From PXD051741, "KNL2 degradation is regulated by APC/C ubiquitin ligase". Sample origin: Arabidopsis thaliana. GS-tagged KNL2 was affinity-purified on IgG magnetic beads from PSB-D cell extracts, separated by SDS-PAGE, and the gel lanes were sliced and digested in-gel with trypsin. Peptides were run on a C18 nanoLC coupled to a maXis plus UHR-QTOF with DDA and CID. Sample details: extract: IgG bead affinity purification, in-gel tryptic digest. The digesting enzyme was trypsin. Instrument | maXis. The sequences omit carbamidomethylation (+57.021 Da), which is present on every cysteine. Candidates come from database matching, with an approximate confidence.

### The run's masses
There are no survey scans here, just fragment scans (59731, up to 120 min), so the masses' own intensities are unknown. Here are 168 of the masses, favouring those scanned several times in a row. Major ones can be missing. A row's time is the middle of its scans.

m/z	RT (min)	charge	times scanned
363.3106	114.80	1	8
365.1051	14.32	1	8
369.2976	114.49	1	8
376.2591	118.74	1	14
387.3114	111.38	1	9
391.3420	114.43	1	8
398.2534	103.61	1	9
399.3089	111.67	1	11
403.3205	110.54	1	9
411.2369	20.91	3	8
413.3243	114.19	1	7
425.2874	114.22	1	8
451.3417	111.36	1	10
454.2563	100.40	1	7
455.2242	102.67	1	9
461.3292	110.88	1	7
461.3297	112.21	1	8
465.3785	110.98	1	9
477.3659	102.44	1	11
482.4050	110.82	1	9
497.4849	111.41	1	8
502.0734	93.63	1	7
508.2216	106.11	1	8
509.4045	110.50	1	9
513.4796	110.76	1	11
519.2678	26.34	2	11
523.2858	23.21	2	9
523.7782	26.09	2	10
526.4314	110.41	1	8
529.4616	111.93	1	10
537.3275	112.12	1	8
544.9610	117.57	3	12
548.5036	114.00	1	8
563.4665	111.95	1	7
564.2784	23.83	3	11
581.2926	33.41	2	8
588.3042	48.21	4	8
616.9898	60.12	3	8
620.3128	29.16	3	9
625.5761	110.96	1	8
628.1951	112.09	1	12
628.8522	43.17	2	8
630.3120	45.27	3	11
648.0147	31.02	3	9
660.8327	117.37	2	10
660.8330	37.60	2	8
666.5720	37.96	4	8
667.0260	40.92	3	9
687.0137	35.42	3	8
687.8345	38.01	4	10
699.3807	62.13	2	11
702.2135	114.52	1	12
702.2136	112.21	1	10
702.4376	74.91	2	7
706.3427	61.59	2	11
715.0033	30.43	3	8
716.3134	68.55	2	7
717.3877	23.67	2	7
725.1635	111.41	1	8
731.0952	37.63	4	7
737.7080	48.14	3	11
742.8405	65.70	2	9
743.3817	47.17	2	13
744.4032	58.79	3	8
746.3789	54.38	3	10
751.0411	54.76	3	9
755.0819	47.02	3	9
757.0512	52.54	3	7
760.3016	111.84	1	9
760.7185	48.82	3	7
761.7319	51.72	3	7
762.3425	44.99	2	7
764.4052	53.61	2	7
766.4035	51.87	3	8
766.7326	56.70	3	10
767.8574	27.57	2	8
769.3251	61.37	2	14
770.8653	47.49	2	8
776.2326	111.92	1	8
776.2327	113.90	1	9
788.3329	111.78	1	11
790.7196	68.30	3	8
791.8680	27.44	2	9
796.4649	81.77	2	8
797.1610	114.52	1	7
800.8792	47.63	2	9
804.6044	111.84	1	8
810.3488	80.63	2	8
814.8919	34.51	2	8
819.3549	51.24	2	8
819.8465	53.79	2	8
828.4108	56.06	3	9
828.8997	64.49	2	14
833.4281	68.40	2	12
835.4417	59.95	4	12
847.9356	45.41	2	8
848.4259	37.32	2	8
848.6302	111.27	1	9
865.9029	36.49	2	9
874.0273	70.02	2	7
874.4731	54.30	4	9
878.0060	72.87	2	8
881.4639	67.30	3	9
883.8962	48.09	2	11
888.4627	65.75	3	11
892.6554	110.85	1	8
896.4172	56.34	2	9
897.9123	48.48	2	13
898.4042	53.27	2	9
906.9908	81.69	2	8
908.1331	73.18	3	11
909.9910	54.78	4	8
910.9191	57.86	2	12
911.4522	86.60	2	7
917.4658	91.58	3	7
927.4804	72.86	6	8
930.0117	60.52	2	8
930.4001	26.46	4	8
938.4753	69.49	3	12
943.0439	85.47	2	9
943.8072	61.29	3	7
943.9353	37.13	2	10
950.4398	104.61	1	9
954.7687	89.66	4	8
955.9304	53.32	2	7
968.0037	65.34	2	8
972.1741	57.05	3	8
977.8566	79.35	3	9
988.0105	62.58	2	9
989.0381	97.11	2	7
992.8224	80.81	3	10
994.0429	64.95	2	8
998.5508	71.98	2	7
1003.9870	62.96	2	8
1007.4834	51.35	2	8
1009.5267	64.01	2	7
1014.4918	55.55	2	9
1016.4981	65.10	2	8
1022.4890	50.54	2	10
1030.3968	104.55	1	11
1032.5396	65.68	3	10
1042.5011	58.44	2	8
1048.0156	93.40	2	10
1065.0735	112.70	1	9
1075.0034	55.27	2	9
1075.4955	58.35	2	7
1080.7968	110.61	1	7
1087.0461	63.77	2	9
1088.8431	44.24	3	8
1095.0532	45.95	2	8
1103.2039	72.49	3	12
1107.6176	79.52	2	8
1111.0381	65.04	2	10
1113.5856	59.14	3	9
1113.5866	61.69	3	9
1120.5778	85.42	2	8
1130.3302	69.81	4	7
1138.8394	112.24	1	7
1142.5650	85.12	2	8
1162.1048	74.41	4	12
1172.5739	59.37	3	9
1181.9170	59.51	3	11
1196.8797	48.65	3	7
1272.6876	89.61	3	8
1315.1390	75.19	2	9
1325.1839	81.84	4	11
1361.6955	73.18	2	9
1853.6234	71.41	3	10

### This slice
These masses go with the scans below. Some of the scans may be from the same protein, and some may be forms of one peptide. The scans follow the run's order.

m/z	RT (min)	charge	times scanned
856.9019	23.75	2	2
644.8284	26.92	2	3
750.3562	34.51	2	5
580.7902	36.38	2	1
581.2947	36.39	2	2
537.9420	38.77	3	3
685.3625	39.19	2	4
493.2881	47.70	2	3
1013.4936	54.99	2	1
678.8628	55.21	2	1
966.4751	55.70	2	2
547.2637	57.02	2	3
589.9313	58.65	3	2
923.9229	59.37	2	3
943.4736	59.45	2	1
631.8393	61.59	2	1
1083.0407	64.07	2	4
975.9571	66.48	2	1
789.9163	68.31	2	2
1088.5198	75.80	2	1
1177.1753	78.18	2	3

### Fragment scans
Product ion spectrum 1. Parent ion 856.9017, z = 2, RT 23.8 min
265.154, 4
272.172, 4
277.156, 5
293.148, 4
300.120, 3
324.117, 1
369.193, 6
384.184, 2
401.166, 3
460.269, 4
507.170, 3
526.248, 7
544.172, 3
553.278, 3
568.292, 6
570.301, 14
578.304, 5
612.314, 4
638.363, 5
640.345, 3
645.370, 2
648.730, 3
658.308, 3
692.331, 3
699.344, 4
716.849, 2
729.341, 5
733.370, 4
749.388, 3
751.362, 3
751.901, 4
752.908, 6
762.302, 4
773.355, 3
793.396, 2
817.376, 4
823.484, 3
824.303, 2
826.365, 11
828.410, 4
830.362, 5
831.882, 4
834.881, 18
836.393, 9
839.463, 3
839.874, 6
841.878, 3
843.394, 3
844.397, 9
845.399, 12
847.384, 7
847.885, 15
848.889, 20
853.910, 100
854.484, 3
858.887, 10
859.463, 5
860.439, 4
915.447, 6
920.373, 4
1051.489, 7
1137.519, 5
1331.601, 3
Fragment matches: none
Leading candidate: unknown

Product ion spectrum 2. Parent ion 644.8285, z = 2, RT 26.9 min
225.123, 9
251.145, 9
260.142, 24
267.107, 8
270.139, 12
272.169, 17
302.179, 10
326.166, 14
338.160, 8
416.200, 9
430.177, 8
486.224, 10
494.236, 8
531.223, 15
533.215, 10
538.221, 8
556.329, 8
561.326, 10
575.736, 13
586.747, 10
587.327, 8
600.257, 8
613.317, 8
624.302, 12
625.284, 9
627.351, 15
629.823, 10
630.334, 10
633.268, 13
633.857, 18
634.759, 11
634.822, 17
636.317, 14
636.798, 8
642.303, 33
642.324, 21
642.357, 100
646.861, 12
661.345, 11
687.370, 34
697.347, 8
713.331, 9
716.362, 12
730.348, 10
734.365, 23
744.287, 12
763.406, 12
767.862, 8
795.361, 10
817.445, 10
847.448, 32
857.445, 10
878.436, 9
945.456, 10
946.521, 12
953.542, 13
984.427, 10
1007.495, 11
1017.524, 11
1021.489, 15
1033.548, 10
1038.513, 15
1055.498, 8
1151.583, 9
Fragment matches:
1038.513,y9
1151.583,y10 +L
494.236,b4
763.406,b7 +VGL
1055.498,b9 +YE
1021.489,y9-NH3
636.317,precursor-NH3++
Leading candidate: HLQDVGLYESK (prob. 90%)
Protein: Nuclear poly(A) polymerase 1 (PAPS1, Q9LMT2)

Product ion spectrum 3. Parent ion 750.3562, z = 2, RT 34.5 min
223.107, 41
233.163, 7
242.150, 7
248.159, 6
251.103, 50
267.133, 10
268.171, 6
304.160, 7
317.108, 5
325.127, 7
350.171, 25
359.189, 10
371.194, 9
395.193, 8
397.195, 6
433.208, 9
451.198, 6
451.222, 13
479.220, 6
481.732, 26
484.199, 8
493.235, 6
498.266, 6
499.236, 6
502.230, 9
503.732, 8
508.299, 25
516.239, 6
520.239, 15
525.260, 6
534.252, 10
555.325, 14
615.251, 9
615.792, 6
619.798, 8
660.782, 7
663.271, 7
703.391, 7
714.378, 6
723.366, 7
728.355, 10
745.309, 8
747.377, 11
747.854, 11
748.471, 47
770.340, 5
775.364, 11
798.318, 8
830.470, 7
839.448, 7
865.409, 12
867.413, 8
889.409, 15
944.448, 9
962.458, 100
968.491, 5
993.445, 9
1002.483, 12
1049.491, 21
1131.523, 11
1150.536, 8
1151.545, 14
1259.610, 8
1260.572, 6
Fragment matches:
534.252,y5
865.409,y8 +PSF
433.208,y8++
962.458,y9 +P
481.732,y9++
1049.491,y10 +S
1150.536,y11 +T
251.103,b2 +SY
350.171,b3 +V
451.222,b4 +T
516.239,y5-H2O
944.448,y9-H2O
520.239,b5-H2O
223.107,a2
317.108,internal-SND
Leading candidate: SYVTSPPSFSNDAK (prob. 90%)
Protein: Uncharacterized protein At2g18900 (At2g18900, O64620)

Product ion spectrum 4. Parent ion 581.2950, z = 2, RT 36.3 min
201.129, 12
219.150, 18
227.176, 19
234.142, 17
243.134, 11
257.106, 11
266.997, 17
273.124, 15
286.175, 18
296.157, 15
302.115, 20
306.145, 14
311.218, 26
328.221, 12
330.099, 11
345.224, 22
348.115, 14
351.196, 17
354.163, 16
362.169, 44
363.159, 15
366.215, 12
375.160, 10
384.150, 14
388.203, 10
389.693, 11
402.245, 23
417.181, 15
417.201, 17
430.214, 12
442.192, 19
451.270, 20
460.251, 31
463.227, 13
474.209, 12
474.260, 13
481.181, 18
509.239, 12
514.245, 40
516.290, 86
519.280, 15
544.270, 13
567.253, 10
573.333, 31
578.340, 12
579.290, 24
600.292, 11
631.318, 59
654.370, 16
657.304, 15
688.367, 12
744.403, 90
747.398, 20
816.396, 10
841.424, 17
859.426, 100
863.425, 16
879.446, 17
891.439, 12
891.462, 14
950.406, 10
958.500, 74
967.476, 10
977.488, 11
Fragment matches:
402.245,y4
516.290,y5 +N
631.318,y6 +D
744.403,y7 +L
859.426,y8 +D
430.214,y8++
958.500,y9 +V
417.181,b4
841.424,y8-H2O
Leading candidate: AMVDLDNAGVR selected as M+1 (prob. 90%)
Protein: Uncharacterized protein At2g18900 (At2g18900, O64620)

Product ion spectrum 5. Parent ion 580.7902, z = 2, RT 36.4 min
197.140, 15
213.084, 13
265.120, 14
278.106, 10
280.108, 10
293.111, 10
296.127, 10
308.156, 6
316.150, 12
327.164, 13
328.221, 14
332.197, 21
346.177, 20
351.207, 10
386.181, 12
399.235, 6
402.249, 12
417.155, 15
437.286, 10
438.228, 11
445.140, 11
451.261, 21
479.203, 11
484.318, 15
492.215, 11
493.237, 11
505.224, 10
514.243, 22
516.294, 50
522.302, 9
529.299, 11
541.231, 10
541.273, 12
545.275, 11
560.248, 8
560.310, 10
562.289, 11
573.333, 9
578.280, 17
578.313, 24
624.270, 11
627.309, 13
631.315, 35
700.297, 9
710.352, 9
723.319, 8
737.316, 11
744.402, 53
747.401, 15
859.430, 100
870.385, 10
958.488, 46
Fragment matches:
402.249,y4
516.294,y5 +N
631.315,y6 +D
744.402,y7 +L
859.430,y8 +D
958.488,y9 +V
545.275,y10++ +M
Leading candidate: AMVDLDNAGVR (prob. 99%)
Protein: Uncharacterized protein At2g18900 (At2g18900, O64620)

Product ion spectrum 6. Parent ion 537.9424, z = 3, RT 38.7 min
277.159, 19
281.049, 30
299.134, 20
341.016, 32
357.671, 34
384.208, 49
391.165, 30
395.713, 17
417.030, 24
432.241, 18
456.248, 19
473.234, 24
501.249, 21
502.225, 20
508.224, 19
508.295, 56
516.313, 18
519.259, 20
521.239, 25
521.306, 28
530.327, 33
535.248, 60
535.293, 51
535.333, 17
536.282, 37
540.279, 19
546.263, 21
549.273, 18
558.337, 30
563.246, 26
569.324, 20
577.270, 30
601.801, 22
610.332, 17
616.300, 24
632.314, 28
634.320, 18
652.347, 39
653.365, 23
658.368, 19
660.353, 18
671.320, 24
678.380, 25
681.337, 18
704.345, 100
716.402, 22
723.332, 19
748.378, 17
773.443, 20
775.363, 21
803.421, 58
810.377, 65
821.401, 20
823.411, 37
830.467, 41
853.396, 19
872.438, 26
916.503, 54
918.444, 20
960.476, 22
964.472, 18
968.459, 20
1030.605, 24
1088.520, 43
Fragment matches:
521.306,y4
652.347,y5 +M
384.208,b3 +FVH
823.411,b7
960.476,b8 +H
546.263,b9++ +M
Leading candidate: FVHPNIDHMIFNK (prob. 90%)
Protein: Protein PLASTID TRANSCRIPTIONALLY ACTIVE 10 (PTAC10, F4JF21)

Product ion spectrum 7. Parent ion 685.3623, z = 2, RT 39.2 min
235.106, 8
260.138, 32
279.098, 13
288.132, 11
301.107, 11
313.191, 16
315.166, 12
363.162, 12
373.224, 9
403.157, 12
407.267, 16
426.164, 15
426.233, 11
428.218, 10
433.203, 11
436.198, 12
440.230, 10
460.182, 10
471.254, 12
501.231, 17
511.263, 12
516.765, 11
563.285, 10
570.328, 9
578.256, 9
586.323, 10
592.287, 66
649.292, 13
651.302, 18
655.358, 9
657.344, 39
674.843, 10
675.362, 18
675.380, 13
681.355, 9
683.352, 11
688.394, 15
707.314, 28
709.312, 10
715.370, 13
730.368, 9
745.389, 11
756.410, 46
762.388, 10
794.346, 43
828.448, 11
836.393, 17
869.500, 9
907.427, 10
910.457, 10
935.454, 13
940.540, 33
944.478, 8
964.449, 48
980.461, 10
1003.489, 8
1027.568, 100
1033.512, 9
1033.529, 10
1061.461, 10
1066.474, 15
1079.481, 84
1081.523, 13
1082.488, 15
Fragment matches:
373.224,y3 +PTR
657.344,y5 +FH
756.410,y6 +V
869.500,y7 +I
940.540,y8 +A
1027.568,y9 +S
501.231,b6
315.166,internal-AGVS
Leading candidate: DAGVSAIVFHPTR (prob. 99%)
Protein: Uncharacterized protein At2g18900 (At2g18900, O64620)

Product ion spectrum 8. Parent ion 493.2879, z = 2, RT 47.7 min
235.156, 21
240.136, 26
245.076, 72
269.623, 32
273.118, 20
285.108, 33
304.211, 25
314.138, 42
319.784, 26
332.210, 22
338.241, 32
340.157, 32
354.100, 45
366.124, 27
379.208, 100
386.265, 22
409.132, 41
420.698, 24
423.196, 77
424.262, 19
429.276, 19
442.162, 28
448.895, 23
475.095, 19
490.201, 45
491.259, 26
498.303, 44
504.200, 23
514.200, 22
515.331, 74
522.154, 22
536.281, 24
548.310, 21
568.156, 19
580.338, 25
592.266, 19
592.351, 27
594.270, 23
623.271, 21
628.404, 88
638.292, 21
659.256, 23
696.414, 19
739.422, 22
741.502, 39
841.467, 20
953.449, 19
Fragment matches:
515.331,y4
628.404,y5 +L
741.502,y6 +L
245.076,b2 +DE
498.303,y4-NH3
Leading candidate: DELLQVIR (prob. 65%); or other (prob. 35%)
Protein: Pre-mRNA-splicing factor ATP-dependent RNA helicase DEAH7 (CUV, F4K2E9), if the peptide is right

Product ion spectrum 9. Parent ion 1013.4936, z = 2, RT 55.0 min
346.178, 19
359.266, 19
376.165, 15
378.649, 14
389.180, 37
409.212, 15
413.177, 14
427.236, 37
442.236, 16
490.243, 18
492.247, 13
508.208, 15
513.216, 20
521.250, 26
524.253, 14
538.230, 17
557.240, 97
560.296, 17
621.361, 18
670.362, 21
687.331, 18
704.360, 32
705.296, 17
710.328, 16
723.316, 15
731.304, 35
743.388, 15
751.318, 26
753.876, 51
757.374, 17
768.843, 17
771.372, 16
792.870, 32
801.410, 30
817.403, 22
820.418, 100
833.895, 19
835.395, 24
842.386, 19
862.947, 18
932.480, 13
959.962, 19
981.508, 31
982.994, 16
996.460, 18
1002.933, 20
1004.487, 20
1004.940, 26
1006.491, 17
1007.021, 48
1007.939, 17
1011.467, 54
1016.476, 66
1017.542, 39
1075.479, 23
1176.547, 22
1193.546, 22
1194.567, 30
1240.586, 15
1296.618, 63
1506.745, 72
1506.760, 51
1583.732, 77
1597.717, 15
Fragment matches:
359.266,y3 +VIK
621.361,y5 +FD
1296.618,y12
1506.745,y14 +PI
753.876,y14++
817.403,b8
1004.487,precursor-H2O++
Leading candidate: FGVSEPISM(ox)GGPTEFDVIK (prob. 90%)
Protein: Nuclear poly(A) polymerase 1 (PAPS1, Q9LMT2)

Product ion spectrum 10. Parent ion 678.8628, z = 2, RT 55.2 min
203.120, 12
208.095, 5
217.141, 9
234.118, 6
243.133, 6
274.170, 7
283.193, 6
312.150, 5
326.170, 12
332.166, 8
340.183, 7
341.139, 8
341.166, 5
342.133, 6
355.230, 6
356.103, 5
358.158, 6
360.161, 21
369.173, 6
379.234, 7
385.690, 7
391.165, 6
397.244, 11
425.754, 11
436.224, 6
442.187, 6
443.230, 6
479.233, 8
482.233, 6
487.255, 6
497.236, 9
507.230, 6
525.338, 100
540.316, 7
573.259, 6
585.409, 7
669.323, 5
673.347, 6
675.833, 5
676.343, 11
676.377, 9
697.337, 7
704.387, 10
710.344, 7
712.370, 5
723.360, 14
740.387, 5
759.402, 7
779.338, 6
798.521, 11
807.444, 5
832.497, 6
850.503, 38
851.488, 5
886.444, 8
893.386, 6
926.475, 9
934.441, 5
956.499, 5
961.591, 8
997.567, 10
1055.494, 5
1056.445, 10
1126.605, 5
Fragment matches:
525.338,y5
850.503,y8 +PLD
425.754,y8++
997.567,y9 +F
1126.605,y10 +E
360.161,b3 +MVE
507.230,b4 +F
832.497,y8-H2O
203.120,a2
332.166,a3
479.233,a4
326.170,internal-PLD
379.234,internal-PPLA
487.255,internal-EFPL
Leading candidate: MVEFPLDPPLAK (prob. 90%)
Protein: Pre-mRNA-splicing factor ATP-dependent RNA helicase DEAH7 (CUV, F4K2E9)

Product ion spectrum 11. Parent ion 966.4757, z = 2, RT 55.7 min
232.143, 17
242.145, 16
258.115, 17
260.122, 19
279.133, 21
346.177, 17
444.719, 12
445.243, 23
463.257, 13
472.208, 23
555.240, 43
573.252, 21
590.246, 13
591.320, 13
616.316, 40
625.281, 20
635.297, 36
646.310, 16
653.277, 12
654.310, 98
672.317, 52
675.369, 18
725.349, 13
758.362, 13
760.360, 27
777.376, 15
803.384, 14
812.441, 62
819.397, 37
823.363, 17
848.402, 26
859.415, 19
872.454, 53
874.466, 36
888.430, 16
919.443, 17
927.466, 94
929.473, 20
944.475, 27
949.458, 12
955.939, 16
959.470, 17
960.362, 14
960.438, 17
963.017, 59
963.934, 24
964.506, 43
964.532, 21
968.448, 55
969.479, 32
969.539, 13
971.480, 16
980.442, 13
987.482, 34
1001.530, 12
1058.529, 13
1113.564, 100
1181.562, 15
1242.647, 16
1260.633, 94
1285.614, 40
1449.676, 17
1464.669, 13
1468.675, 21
Fragment matches:
232.143,y2 +GR
445.243,y4 +NV
616.316,y6 +GN
812.441,y8 +PV
927.466,y9 +D
1113.564,y11 +SV
1260.633,y12 +F
859.415,y16++
472.208,b4
573.252,b5 +T
672.317,b6 +V
819.397,b7 +F
1242.647,y12-H2O
555.240,b5-H2O
654.310,b6-H2O
987.482,b9-H2O
Leading candidate: DVQETVFSVDPVGNNVGR (prob. 99%)
Protein: Protein ACCUMULATION AND REPLICATION OF CHLOROPLASTS 6, chloroplastic (ARC6, Q9FIG9)

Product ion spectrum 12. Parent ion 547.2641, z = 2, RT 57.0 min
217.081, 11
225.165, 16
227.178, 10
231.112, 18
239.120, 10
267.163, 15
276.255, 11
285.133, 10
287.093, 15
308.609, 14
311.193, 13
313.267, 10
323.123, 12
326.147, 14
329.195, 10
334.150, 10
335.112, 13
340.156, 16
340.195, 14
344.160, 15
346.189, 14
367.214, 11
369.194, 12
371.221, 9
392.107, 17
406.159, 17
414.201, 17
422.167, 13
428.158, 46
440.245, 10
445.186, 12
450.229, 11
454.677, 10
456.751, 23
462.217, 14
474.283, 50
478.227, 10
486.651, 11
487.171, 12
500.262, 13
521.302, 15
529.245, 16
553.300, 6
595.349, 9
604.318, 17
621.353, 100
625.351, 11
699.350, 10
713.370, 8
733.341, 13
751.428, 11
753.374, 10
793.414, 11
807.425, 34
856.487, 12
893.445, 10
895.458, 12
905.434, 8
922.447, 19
Fragment matches:
474.283,y3 +WIR
621.353,y4 +F
807.425,y5 +W
922.447,y6 +D
287.093,b3 +GND
604.318,y4-NH3
905.434,y6-NH3
Leading candidate: GNDWFWIR (prob. 99%)
Protein: Protein PLASTID TRANSCRIPTIONALLY ACTIVE 10 (PTAC10, F4JF21)

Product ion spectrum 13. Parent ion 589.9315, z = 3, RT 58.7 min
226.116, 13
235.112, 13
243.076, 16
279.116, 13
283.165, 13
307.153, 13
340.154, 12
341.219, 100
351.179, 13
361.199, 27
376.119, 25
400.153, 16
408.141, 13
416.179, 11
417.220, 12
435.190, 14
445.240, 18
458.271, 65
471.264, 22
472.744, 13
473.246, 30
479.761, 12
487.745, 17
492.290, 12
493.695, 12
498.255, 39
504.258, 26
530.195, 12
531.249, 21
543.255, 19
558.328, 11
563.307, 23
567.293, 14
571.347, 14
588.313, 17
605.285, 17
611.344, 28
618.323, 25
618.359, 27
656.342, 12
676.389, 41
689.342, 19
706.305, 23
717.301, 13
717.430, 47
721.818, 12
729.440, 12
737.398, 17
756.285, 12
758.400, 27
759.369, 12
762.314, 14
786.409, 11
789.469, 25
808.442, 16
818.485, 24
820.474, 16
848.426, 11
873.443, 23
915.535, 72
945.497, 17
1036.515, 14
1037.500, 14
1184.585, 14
Fragment matches:
361.199,y2 +WR
498.255,y3 +H
611.344,y4 +L
758.400,y5 +F
873.443,y6 +D
1036.515,y7 +Y
706.305,y10++ +MDE
762.314,y11-NH3++
340.154,b3-NH3
Leading candidate: NIEMDEYDFLHWR (prob. 99%)
Protein: Protein PLASTID TRANSCRIPTIONALLY ACTIVE 10 (PTAC10, F4JF21)

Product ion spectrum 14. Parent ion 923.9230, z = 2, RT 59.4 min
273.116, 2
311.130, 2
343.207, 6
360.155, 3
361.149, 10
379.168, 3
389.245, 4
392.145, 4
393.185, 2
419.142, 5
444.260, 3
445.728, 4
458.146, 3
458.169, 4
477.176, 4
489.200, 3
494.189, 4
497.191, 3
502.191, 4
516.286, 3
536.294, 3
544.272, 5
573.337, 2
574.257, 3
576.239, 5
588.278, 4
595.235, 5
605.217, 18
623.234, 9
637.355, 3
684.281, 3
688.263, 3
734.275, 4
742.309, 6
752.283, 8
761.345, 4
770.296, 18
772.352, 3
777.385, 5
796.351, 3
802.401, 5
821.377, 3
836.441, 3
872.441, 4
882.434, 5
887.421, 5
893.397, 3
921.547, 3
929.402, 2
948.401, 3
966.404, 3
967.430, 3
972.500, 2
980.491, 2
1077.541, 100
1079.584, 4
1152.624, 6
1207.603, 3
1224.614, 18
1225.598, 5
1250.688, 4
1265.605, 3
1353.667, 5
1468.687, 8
Fragment matches:
389.245,y3 +LEK
637.355,y5 +TF
980.491,y8 +VDE
1077.541,y9 +P
1224.614,y10 +F
1353.667,y11 +E
1468.687,y12 +D
379.168,b4
494.189,b5 +D
623.234,b6 +E
770.296,b7 +F
966.404,b9 +PV
1207.603,y10-NH3
361.149,b4-H2O
605.217,b6-H2O
752.283,b7-H2O
948.401,b9-H2O
595.235,a6
742.309,a7
392.145,internal-DEF
419.142,internal-SSDE
489.200,internal-DEFP
Leading candidate: GFSSDEFPVDETFLEK (prob. 99%)
Protein: Protein PLASTID TRANSCRIPTIONALLY ACTIVE 10 (PTAC10, F4JF21)

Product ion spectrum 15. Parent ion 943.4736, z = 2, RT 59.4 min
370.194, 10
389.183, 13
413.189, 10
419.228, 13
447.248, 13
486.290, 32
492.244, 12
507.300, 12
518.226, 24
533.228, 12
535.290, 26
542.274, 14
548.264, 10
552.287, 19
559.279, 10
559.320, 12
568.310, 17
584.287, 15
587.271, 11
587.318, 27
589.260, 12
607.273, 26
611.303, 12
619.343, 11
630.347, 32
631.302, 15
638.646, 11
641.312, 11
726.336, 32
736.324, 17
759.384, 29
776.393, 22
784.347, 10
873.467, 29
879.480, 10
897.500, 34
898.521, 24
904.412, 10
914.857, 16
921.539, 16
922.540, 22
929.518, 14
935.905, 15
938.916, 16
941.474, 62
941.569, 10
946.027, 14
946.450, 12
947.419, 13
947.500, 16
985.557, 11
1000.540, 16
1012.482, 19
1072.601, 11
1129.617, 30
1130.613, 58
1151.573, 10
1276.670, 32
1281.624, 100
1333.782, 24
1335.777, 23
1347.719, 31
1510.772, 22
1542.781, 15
Fragment matches:
1012.482,y8
1281.624,y11 +PTA
641.312,y11++
492.244,b5
587.318,b6-H2O
Leading candidate: GTSVFLPTATYPMFPEK (prob. 60%); or other (prob. 40%)
Protein: Ribonuclease II, chloroplastic/mitochondrial (RNR1, Q6NQJ6), if the peptide is right
Probably mixed in: EAATYAFGSILEGPTIDK, charge 2, m/z 941.98; its peaks: b6 607.273, y6 630.347, y7 759.384, y9 985.557, y11 1129.617, y12 1276.670, y13 1347.719, y14 1510.772

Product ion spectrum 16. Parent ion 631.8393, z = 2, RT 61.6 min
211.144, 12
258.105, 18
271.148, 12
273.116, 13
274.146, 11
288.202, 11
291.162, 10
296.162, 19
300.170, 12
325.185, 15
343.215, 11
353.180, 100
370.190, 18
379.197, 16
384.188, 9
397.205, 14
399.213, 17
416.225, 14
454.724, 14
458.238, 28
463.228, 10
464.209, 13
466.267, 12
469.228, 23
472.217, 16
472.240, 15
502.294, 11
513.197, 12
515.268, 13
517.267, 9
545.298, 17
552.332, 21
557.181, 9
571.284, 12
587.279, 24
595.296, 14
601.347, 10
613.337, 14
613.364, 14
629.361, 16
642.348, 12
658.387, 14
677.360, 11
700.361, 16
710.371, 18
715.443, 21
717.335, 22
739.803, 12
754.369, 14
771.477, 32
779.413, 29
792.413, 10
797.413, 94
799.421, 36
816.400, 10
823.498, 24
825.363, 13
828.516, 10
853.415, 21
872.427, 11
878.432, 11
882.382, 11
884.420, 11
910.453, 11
Fragment matches:
458.238,y4
587.279,y5 +E
700.361,y6 +L
797.413,y7 +P
399.213,y7++
296.162,b3 +(pyro)-QAL
353.180,b4 +G
466.267,b5 +L
779.413,y7-H2O
545.298,b6-H2O
658.387,b7-H2O
469.228,internal-PLEE
Leading candidate: (pyro)-QALGLPLEEPGR (prob. 99%)
Protein: Protein PLASTID TRANSCRIPTIONALLY ACTIVE 10 (PTAC10, F4JF21)

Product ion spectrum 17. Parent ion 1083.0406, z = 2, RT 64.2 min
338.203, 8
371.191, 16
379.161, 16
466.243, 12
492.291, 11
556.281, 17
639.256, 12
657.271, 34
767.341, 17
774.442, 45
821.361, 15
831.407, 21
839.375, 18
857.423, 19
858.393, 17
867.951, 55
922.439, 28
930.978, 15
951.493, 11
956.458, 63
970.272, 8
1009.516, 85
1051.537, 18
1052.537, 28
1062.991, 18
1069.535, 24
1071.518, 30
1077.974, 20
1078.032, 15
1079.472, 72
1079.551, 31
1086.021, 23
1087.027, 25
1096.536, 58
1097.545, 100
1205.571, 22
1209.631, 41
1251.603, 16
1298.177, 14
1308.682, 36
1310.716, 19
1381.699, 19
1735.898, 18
Fragment matches:
492.291,y4
1009.516,y9
1096.536,y10 +S
1209.631,y11 +I
1308.682,y12 +V
867.951,y16++
657.271,b6
956.458,b9 +SIV
1069.535,b10 +I
639.256,b6-H2O
839.375,b8-H2O
1051.537,b10-H2O
Leading candidate: ETAEPESIVISPSGEFFGIR (prob. 90%)
Protein: Uncharacterized protein At2g18900 (At2g18900, O64620)

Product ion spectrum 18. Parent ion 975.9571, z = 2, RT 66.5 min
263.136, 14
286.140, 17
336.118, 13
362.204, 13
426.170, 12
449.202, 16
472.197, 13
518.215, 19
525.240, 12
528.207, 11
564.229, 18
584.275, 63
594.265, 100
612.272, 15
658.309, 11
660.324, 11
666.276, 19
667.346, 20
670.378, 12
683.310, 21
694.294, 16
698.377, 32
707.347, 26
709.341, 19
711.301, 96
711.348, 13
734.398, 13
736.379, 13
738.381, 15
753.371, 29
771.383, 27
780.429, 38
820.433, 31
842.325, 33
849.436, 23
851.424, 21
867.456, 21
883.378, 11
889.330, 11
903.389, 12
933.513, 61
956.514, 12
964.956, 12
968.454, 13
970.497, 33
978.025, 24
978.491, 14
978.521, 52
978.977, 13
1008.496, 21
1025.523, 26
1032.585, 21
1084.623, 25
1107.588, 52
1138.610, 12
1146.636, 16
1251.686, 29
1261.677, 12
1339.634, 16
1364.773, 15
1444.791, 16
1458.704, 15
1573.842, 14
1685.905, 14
Fragment matches:
667.346,y5
780.429,y6 +L
1107.588,y9 +PMV
286.140,b3 +LGD
449.202,b4 +Y
612.272,b5 +Y
842.325,b7 +DD
660.324,y11-H2O++
594.265,b5-H2O
584.275,a5
336.118,internal-GDY
Leading candidate: LGDYYDDPMVLSYLER selected as M+2 (prob. 80%); or other (prob. 20%)
Protein: Protein ACCUMULATION AND REPLICATION OF CHLOROPLASTS 6, chloroplastic (ARC6, Q9FIG9), if the peptide is right

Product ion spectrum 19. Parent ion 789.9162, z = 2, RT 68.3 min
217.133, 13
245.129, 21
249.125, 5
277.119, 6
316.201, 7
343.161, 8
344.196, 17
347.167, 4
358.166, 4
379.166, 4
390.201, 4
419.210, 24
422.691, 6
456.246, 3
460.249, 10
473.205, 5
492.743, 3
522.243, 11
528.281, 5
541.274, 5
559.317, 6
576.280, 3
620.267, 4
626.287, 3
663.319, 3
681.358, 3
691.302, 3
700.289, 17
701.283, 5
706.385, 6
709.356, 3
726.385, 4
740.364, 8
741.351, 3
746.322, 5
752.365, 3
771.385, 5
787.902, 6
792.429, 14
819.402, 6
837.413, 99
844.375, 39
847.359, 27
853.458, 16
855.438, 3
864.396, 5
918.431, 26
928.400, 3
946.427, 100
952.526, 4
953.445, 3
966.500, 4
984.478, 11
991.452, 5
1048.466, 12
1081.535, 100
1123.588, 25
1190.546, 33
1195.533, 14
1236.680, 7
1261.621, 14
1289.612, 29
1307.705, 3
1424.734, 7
Fragment matches:
347.167,y3 +DGR
460.249,y4 +I
559.317,y5 +V
706.385,y6 +F
853.458,y7 +F
952.526,y8 +V
1123.588,y10 +GN
1236.680,y11 +L
1307.705,y12 +A
343.161,b4
456.246,b5 +L
726.385,b8 +GNV
709.356,b8-NH3
855.438,b9-H2O
Leading candidate: GDVALGNVFFVIDGR (prob. 90%)
Protein: Elongator complex protein 1 (ELP1, Q9FNA4)
Probably mixed in: RPEDSDFVPFVPFPPDYFAK, charge 3, m/z 790.72; its peaks: y4 528.281, b6 700.289, y6 740.364, y7 837.413, b7 847.359, b8 946.427, y8 984.478, y9 1081.535, b10 1190.546, b11 1289.612

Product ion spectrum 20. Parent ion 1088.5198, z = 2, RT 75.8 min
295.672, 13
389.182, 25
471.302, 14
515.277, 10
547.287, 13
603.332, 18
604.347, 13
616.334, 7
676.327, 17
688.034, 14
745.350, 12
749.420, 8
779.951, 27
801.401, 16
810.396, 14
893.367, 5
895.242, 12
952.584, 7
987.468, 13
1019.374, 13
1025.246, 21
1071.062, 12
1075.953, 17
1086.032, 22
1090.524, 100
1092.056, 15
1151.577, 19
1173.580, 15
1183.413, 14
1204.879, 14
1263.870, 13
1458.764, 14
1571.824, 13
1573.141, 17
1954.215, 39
Fragment matches: none
Leading candidate: unassigned

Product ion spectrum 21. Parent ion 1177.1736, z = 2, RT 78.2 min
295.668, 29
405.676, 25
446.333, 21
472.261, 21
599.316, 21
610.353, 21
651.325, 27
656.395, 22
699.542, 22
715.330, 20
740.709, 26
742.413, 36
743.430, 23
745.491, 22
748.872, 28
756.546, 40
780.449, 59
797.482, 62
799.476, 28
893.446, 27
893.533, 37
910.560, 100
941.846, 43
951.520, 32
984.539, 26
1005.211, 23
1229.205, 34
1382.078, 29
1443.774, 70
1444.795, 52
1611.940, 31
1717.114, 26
Fragment matches:
742.413,y7
1443.774,y13
797.482,b7
910.560,b8 +L
1611.940,b14
780.449,b7-NH3
893.533,b8-NH3
Leading candidate: EITNLLILPIYSQLPADLQAK (prob. 55%); or other (prob. 45%)
Protein: Pre-mRNA-splicing factor ATP-dependent RNA helicase DEAH7 (CUV, F4K2E9), if the peptide is right

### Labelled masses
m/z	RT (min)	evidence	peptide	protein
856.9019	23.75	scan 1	no label	-
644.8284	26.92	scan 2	HLQDVGLYESK	PAPS1
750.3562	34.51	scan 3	SYVTSPPSFSNDAK	Uncharacterized protein At2g18900 (O64620)
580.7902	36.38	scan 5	AMVDLDNAGVR	Uncharacterized protein At2g18900 (O64620)
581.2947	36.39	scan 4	AMVDLDNAGVR selected as M+1	Uncharacterized protein At2g18900 (O64620)
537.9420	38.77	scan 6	FVHPNIDHMIFNK	PTAC10
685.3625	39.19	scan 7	DAGVSAIVFHPTR	Uncharacterized protein At2g18900 (O64620)
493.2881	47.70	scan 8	DELLQVIR (uncertain)	CUV, if the peptide is right
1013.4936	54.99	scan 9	FGVSEPISM(ox)GGPTEFDVIK	PAPS1
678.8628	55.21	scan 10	MVEFPLDPPLAK	CUV
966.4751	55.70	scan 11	DVQETVFSVDPVGNNVGR	ARC6
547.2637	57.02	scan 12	GNDWFWIR	PTAC10
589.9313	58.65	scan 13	NIEMDEYDFLHWR	PTAC10
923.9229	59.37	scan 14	GFSSDEFPVDETFLEK	PTAC10
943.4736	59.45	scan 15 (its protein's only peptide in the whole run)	GTSVFLPTATYPMFPEK (uncertain)	RNR1, if the peptide is right (rests on one peptide)
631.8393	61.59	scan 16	(pyro)-QALGLPLEEPGR	PTAC10
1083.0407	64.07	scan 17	ETAEPESIVISPSGEFFGIR	Uncharacterized protein At2g18900 (O64620)
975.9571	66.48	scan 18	LGDYYDDPMVLSYLER selected as M+2 (uncertain)	ARC6, if the peptide is right
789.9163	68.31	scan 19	GDVALGNVFFVIDGR	ELP1
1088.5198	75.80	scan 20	no label	-
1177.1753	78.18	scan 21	EITNLLILPIYSQLPADLQAK (uncertain)	CUV, if the peptide is right

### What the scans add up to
- Scans 2 and 9: 2 peptides of Nuclear poly(A) polymerase 1 (PAPS1, Q9LMT2). These scans cover residues 11-29 and 36-46 of its 713 residues.
- Scans 3, 4, 5, 7 and 17: 4 peptides of Uncharacterized protein At2g18900 (At2g18900, O64620). These scans cover residues 7-20, 165-184, 258-268 and 485-497 of its 812 residues.
- Scans 6, 12, 13, 14 and 16: 5 peptides of Protein PLASTID TRANSCRIPTIONALLY ACTIVE 10 (PTAC10, F4JF21). These scans cover residues 41-56, 304-311, 341-353, 503-515 and 532-543 of its 668 residues.